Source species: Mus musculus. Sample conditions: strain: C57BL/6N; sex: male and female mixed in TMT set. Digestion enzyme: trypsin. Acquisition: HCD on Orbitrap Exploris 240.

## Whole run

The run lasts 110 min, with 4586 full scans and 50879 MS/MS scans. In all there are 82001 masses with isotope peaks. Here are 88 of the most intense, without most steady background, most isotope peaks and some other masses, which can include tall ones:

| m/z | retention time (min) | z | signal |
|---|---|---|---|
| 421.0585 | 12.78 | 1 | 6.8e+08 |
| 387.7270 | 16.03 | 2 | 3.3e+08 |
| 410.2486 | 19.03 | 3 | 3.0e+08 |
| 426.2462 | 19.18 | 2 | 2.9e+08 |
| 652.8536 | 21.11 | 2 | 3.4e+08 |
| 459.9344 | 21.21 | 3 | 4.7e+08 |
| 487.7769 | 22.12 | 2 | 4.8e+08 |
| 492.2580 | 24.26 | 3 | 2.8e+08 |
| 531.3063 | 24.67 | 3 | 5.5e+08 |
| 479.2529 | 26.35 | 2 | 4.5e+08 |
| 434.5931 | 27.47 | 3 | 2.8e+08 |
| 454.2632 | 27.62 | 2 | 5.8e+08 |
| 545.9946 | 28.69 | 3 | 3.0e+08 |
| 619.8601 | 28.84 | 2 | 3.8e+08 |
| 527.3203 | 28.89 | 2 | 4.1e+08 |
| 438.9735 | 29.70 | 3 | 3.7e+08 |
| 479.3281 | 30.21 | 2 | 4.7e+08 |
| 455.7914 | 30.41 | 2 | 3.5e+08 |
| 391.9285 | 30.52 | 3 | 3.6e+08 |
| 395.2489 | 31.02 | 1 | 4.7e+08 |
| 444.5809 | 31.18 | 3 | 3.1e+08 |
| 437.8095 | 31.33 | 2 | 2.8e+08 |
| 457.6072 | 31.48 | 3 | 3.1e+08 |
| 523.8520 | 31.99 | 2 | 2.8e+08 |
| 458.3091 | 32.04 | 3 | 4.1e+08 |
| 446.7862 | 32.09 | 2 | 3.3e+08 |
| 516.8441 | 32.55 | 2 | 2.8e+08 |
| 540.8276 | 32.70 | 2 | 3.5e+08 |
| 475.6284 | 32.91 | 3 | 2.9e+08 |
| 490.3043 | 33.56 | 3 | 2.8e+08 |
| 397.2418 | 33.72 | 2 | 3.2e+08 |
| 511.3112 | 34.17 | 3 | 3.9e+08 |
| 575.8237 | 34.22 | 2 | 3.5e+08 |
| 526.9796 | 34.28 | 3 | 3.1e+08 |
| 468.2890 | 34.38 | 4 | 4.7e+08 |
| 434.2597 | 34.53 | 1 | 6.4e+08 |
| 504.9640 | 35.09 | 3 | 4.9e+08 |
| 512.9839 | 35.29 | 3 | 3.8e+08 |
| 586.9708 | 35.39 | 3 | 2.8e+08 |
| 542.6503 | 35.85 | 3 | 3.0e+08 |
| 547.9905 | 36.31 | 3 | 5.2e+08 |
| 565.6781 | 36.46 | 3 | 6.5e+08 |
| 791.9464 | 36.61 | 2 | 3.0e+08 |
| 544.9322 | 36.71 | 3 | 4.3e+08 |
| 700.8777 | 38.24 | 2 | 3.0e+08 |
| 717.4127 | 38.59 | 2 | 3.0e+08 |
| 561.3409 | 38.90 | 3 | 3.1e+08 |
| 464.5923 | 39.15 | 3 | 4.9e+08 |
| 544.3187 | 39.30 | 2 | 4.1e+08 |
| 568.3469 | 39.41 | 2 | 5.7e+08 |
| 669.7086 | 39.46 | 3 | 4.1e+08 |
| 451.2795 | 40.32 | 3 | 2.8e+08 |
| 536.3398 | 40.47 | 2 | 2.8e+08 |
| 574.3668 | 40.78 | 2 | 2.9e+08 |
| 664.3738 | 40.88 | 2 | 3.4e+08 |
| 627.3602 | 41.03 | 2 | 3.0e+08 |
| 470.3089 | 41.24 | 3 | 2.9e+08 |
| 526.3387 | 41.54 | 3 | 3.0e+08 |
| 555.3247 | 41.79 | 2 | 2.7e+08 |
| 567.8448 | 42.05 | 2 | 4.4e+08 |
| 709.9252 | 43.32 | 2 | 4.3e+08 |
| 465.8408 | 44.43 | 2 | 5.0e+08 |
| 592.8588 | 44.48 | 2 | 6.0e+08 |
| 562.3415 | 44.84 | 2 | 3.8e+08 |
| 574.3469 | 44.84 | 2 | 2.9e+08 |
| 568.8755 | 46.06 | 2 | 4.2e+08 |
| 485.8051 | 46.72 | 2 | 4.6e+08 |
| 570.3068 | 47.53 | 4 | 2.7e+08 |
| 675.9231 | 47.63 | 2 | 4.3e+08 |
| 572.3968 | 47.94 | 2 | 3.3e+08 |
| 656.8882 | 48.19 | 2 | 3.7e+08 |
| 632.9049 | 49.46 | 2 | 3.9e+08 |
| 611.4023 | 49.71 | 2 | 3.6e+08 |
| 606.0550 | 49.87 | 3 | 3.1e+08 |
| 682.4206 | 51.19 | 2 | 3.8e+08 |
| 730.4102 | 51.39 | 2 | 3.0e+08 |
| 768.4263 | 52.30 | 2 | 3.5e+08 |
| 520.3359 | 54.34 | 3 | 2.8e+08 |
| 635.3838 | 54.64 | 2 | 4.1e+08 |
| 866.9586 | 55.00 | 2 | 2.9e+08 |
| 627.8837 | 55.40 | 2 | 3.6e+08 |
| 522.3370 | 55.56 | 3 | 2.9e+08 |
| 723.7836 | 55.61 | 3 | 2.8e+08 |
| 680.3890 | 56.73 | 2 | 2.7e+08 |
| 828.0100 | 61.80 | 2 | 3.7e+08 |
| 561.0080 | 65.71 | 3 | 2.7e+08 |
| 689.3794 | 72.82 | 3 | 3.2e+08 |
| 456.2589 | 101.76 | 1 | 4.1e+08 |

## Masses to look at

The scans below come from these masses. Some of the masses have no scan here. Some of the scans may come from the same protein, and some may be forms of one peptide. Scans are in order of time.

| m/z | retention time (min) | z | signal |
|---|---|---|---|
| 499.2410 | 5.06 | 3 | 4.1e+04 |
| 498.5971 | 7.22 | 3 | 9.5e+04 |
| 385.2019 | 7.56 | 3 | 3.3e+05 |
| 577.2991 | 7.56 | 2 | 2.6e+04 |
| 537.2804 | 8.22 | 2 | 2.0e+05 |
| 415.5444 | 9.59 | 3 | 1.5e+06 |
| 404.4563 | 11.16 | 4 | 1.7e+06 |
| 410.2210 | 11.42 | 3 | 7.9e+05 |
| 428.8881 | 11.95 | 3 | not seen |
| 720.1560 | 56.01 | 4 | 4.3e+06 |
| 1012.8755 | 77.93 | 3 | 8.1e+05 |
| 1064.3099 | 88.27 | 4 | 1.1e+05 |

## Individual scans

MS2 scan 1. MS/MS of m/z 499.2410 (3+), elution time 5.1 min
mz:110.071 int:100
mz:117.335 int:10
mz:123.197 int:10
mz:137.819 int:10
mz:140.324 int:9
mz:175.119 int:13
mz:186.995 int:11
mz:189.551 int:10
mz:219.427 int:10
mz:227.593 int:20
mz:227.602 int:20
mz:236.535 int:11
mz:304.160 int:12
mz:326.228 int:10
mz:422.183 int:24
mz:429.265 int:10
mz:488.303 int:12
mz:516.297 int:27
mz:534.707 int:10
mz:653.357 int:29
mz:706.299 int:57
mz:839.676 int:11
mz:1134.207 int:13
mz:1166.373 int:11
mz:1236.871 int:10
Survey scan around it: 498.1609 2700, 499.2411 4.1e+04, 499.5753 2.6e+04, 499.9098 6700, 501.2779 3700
Matches:
1. (tmt)-AQSHHGSEEER: confident
From: PX domain-containing protein kinase-like protein (Pxk, Q8BX57)
Peak identities: 110.07: imm. H; 175.12: y1; 304.16: y2; 422.18: y7++; 429.27: b2; 488.30: a3; 516.30: b3; 653.36: b4; 706.30: y6

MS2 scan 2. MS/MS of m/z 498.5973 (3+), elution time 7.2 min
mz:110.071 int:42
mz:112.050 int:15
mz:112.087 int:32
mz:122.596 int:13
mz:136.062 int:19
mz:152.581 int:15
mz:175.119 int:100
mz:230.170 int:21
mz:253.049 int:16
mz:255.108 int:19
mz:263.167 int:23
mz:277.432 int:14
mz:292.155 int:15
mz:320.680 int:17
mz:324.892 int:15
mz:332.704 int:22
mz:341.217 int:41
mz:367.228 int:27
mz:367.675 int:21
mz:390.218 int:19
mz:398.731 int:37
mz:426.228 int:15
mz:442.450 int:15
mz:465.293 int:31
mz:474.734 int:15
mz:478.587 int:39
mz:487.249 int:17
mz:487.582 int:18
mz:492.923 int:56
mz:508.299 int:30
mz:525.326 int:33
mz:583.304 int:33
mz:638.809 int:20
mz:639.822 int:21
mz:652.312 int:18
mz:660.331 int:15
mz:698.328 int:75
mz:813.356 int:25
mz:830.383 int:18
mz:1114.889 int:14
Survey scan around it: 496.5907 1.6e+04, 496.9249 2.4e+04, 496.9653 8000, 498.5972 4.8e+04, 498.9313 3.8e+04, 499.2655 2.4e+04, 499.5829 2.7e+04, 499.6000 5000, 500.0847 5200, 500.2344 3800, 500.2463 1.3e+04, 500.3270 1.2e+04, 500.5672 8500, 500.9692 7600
Matches:
1. (tmt)-HTDDDRPPRR: confident
From: Eukaryotic translation initiation factor 3 subunit A (Eif3a, P23116)
Peak identities: 110.07: imm. H; 112.09: imm. R-NH3; 175.12: y1; 230.17: intact tag; 263.17: y4++; 292.16: b3++; 332.70: y5-NH3++; 341.22: y5++; 367.23: b1; 390.22: y6-NH3++; 398.73: y6++; 492.92: parent-NH3+++; 508.30: y4-NH3; 525.33: y4; 583.30: b3; 660.33: b9++; 698.33: b4; 813.36: b5

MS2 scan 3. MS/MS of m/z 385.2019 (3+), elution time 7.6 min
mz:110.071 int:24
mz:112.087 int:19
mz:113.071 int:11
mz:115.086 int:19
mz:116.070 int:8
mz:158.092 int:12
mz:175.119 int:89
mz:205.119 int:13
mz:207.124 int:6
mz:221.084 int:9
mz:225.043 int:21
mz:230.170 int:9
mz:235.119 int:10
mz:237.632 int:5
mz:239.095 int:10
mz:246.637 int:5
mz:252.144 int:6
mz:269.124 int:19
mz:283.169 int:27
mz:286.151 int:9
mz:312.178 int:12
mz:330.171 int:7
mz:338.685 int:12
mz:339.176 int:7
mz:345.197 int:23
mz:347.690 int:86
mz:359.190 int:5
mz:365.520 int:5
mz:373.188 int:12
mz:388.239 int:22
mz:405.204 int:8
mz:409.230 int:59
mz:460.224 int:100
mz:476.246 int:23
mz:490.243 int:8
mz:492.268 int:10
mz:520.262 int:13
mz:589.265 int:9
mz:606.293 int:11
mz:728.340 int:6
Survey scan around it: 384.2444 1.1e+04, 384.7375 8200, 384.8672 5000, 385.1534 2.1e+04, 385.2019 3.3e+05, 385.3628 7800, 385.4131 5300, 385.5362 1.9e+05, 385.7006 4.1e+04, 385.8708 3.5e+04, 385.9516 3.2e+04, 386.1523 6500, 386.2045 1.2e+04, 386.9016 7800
Matches:
1. (tmt)-DDERPHR: confident
From: Eukaryotic translation initiation factor 3 subunit A (Eif3a, P23116)
Peak identities: 110.07: imm. H; 112.09: imm. R-NH3; 158.09: y1-NH3; 175.12: y1; 205.12: y3++; 207.12: PH-CO internal; 230.17: intact tag; 235.12: PH internal; 283.17: y4++; 286.15: ER internal; 312.18: y2; 338.69: y5-H2O++; 339.18: y5-NH3++; 345.20: b1; 347.69: y5++; 373.19: b4++; 405.20: y6++; 409.23: y3; 460.22: b2; 490.24: b6++; 520.26: ERPH internal; 589.27: b3; 728.34: b4-NH3

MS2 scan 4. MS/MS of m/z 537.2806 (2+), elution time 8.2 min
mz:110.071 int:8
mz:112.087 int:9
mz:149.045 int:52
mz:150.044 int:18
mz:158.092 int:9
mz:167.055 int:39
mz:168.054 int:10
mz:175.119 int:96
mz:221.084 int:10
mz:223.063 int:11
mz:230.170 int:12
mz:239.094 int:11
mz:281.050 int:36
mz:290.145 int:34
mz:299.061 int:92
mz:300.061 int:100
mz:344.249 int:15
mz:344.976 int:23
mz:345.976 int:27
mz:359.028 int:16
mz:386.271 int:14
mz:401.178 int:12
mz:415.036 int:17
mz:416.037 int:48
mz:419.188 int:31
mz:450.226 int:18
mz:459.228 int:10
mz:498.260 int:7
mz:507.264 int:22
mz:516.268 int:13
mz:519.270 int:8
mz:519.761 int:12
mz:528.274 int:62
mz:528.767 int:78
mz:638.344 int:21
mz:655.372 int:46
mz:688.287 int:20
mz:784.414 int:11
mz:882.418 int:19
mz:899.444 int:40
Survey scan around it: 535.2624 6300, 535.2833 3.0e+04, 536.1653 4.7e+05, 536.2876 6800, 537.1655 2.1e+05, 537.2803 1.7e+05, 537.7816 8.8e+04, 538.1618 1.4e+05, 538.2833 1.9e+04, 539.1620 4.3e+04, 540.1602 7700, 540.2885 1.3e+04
Matches:
1. (tmt)-RGPDEDR: fairly confident
From: Eukaryotic translation initiation factor 3 subunit A (Eif3a, P23116)
Peak identities: 112.09: imm. R-NH3; 158.09: y1-NH3; 175.12: y1; 230.17: intact tag; 290.15: y2; 386.27: b1; 401.18: y3-H2O; 419.19: y3; 450.23: b6++; 528.27: parent-H2O++; 528.77: parent-NH3++; 638.34: b4-NH3; 655.37: b4; 688.29: y6; 784.41: b5; 882.42: b6-NH3; 899.44: b6

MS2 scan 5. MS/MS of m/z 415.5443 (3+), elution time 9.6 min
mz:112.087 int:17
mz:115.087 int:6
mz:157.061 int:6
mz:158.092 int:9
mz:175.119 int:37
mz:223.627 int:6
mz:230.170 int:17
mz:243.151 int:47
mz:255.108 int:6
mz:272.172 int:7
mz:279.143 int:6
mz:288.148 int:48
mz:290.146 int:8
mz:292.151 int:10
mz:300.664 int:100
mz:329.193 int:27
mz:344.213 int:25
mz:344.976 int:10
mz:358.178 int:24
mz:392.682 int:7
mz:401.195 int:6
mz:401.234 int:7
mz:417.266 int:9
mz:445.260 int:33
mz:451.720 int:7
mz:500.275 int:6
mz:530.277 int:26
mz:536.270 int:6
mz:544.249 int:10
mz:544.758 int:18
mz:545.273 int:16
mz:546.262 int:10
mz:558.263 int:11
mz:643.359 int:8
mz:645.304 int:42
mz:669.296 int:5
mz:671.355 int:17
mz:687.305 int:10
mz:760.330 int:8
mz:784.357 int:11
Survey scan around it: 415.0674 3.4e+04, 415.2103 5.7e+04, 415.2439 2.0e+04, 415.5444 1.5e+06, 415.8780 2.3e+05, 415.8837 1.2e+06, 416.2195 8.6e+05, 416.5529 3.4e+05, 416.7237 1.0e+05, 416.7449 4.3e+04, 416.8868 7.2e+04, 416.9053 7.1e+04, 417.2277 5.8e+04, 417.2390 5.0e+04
Matches:
1. (tmt)-NADDDRGPR: confident
From: Eukaryotic translation initiation factor 3 subunit A (Eif3a, P23116)
Peak identities: 112.09: imm. R-NH3; 158.09: y1-NH3; 175.12: y1; 230.17: intact tag; 243.15: y4++; 272.17: y2; 292.15: y5-NH3++; 300.66: y5++; 329.19: y3; 344.21: b1; 358.18: y6++; 530.28: b3; 645.30: b4; 760.33: b5

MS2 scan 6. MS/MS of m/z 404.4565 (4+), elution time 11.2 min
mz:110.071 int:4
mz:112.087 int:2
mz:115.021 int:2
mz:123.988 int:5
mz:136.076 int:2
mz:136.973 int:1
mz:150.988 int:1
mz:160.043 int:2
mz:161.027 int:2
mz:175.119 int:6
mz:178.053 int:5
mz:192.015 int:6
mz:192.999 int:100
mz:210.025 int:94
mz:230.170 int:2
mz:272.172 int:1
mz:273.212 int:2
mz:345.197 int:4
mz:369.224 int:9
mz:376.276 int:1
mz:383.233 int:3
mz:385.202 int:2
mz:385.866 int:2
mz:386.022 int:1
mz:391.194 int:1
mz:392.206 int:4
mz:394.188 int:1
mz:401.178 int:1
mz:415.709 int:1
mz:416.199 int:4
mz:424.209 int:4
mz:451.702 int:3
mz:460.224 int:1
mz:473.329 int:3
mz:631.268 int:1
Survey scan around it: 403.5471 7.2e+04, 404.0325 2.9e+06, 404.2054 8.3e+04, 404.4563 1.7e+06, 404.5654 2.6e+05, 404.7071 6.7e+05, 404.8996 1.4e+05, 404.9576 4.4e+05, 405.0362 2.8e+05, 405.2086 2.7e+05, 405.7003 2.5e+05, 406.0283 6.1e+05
Matches:
1. (tmt)-DDRTEERDPPR: fairly confident
From: Eukaryotic translation initiation factor 3 subunit A (Eif3a, P23116)
Peak identities: 112.09: imm. R-NH3; 175.12: y1; 230.17: intact tag; 272.17: y2; 345.20: b1; 369.22: y3; 385.20: y6++; 385.87: y9+++; 416.20: b8+++; 424.21: y10+++; 460.22: b2

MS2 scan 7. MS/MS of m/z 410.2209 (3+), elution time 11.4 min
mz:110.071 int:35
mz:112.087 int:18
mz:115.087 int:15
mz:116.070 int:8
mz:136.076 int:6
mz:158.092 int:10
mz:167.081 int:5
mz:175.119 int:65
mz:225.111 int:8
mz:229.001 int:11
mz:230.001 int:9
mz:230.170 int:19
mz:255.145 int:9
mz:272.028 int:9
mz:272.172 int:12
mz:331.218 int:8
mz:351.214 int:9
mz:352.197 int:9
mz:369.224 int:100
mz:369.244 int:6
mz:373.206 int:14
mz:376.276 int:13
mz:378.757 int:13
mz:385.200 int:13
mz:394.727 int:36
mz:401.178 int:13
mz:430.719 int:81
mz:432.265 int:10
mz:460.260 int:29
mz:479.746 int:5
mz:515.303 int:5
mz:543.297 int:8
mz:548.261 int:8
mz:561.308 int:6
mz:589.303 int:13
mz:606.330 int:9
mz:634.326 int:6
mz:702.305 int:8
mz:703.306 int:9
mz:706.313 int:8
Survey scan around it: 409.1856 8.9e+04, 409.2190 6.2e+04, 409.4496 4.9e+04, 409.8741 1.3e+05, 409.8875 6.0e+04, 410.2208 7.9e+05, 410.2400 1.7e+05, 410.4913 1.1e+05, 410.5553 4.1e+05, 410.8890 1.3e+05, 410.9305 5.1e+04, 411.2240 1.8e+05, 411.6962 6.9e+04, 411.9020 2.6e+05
Against scan 6, this peptide measures about 386.16 Da lighter. Recurring here: that scan's y1, y2, y3 and y6++.
Matches:
1. (tmt)-TEERDPPR: confident
From: Eukaryotic translation initiation factor 3 subunit A (Eif3a, P23116)
Peak identities: 112.09: imm. R-NH3; 158.09: y1-NH3; 175.12: y1; 230.17: intact tag; 255.15: y2-NH3; 272.17: y2; 331.22: b1; 351.21: y3-H2O; 352.20: y3-NH3; 369.22: y3; 373.21: b4++; 385.20: y6++; 401.18: ERD internal; 430.72: b5++; 432.27: a2; 460.26: b2; 561.31: a3; 589.30: b3

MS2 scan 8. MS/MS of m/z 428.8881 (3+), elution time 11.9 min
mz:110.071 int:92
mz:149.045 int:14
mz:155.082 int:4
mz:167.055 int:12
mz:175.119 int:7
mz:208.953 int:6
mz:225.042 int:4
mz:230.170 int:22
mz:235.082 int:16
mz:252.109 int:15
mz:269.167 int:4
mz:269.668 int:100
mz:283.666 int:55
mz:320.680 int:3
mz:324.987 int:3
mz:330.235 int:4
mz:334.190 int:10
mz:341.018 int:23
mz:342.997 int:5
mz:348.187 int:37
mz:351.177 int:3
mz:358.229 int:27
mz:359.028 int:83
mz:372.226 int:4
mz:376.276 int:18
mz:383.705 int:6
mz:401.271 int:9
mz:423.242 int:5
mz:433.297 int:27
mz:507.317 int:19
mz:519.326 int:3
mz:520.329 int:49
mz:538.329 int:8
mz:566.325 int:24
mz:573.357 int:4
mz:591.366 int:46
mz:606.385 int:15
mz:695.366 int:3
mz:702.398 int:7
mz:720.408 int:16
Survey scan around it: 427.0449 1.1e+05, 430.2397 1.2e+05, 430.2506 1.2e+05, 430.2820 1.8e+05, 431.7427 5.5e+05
Matches:
1. (tmt)-NADDDRPPR: tentative
From: Eukaryotic translation initiation factor 3 subunit A (Eif3a, P23116), if the peptide is right
Peak identities: 175.12: y1; 230.17: intact tag; 320.68: y5++; 507.32: y4-H2O

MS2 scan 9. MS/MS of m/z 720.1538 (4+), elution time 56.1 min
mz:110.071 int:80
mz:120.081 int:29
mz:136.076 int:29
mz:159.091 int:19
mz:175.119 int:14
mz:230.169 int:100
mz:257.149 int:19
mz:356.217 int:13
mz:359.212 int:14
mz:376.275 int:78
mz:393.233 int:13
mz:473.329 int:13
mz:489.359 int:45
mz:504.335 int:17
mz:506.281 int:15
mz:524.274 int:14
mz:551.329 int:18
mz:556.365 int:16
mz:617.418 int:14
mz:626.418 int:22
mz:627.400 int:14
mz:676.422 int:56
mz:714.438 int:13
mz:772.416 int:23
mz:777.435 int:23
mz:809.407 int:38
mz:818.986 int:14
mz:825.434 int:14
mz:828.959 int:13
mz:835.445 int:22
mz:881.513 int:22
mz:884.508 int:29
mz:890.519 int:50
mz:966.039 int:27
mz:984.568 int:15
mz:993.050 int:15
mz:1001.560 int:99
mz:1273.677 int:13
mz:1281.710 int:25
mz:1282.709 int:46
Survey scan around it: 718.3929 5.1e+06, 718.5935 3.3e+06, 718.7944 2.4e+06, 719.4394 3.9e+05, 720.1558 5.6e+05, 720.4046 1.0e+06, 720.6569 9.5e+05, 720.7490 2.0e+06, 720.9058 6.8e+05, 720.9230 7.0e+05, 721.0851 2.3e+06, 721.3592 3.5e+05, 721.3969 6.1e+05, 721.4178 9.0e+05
Matches:
1. (tmt)-INVASC(cam)SLGAAHASVILTQEHLK(tmt): fairly confident
From: Isobutyryl-CoA dehydrogenase, mitochondrial (Acad8, Q9D7B6)
Peak identities: 110.07: imm. H; 230.17: intact tag; 376.28: y1; 489.36: y2; 556.37: b3; 626.42: y3; 627.40: b4; 714.44: b5; 825.43: b15-H2O++; 984.57: y6; 1273.68: b11

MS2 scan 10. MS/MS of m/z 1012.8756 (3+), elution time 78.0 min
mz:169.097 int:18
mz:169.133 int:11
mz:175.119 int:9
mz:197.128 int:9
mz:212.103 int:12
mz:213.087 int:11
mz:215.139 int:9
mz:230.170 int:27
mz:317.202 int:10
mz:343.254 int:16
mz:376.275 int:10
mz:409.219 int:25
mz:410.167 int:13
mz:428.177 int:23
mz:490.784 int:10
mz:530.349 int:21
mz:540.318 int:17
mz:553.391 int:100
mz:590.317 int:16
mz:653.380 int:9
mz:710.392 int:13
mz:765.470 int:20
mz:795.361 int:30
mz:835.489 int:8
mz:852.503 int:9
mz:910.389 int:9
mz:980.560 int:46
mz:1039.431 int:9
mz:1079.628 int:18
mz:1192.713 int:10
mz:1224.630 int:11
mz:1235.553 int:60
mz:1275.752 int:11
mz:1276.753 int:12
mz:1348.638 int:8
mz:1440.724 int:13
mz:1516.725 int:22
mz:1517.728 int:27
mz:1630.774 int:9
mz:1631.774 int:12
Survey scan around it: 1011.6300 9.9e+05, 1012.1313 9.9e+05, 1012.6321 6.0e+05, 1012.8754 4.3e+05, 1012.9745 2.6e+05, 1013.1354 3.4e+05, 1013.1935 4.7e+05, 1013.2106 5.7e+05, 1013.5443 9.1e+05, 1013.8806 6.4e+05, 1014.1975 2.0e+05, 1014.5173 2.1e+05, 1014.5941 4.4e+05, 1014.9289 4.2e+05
Matches:
1. (tmt)-LPIPDSQVLTINPALPVEDAAEDYAR: confident
From: 6-phosphogluconolactonase (Pgls, Q9CQ60)
Peak identities: 169.10: PA internal; 169.13: PV-CO internal; 175.12: y1; 197.13: PV internal; 212.10: NP internal; 213.09: PD internal; 215.14: LT internal; 230.17: intact tag; 343.25: b1; 409.22: y3; 428.18: PDSQ internal; 553.39: b3; 765.47: b5; 795.36: y7; 852.50: b6; 910.39: y8; 980.56: b7; 1039.43: y9; 1079.63: b8; 1192.71: b9; 1235.55: y11; 1275.75: b10-H2O; 1276.75: b10-H2O M+1; 1348.64: y12; 1516.73: y14; 1517.73: y14 M+1; 1630.77: y15; 1631.77: y15 M+1

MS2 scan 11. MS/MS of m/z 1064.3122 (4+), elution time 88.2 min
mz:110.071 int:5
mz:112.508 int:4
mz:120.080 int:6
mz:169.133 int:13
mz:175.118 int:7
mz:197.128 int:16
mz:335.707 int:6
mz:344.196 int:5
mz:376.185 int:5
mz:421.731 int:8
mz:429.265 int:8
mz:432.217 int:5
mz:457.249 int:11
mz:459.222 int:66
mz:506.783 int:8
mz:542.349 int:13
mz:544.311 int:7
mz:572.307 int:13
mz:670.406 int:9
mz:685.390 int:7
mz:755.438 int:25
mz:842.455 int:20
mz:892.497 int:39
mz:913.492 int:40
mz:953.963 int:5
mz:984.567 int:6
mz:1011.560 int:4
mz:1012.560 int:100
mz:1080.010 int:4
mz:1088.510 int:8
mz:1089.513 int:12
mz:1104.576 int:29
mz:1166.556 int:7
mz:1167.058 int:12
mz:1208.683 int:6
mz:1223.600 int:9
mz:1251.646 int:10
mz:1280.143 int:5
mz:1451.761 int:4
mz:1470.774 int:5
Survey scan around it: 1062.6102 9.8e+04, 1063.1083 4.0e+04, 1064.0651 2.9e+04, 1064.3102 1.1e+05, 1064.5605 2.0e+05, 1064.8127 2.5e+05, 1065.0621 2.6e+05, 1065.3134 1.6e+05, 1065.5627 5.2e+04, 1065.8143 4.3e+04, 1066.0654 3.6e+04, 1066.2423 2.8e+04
Matches:
1. (tmt)-QALQGDAVPVFDLLILGVGPDGHTC(cam)SLFPDHPLLQER: confident
From: 6-phosphogluconolactonase (Pgls, Q9CQ60)
Peak identities: 110.07: imm. H; 120.08: imm. F; 169.13: VP-CO internal; 175.12: y1; 197.13: VP internal; 344.20: PVF internal; 376.19: FDL internal; 429.27: b2; 432.22: y3; 459.22: PVFD internal; 542.35: b3; 572.31: PVFDL internal; 670.41: b4; 685.39: PVFDLL internal; 755.44: y6; 842.46: b6; 892.50: y7; 913.49: b7; 953.96: y16++; 984.57: a8; 1012.56: b8; 1088.51: y19++; 1104.58: y9; 1166.56: y21++; 1167.06: y21++ M+1; 1208.68: b10; 1251.65: y10; 1451.76: y12; 1470.77: b12

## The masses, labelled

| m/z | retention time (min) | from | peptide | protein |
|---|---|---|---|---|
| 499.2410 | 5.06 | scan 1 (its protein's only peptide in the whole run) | (tmt)-AQSHHGSEEER | Pxk (rests on one peptide) |
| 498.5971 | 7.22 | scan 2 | (tmt)-HTDDDRPPRR | Eif3a |
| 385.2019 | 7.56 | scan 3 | (tmt)-DDERPHR | Eif3a |
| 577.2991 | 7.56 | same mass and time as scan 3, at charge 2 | (tmt)-DDERPHR | Eif3a |
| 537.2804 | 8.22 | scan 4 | (tmt)-RGPDEDR | Eif3a |
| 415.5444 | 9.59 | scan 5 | (tmt)-NADDDRGPR | Eif3a |
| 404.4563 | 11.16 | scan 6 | (tmt)-DDRTEERDPPR | Eif3a |
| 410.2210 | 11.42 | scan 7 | (tmt)-TEERDPPR | Eif3a |
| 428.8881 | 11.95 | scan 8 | (tmt)-NADDDRPPR (uncertain) | Eif3a, if the peptide is right |
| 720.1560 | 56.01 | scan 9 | (tmt)-INVASC(cam)SLGAAHASVILTQEHLK(tmt) | Acad8 |
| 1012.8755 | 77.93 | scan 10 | (tmt)-LPIPDSQVLTINPALPVEDAAEDYAR | Pgls |
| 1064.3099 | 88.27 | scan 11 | (tmt)-QALQGDAVPVFDLLILGVGPDGHTC(cam)SLFPDHPLLQER | Pgls |

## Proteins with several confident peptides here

- Scans 2, 3, 4, 5, 6 and 7: 6 peptides of Eukaryotic translation initiation factor 3 subunit A (Eif3a, P23116). These scans cover residues 924-930, 970-976, 1011-1020, 1062-1070 and 1282-1292 of its 1344 residues. Scan 8 may belong here too.
- Scans 10 and 11: 2 peptides of 6-phosphogluconolactonase (Pgls, Q9CQ60). These scans cover residues 103-128 and 132-168 of its 257 residues.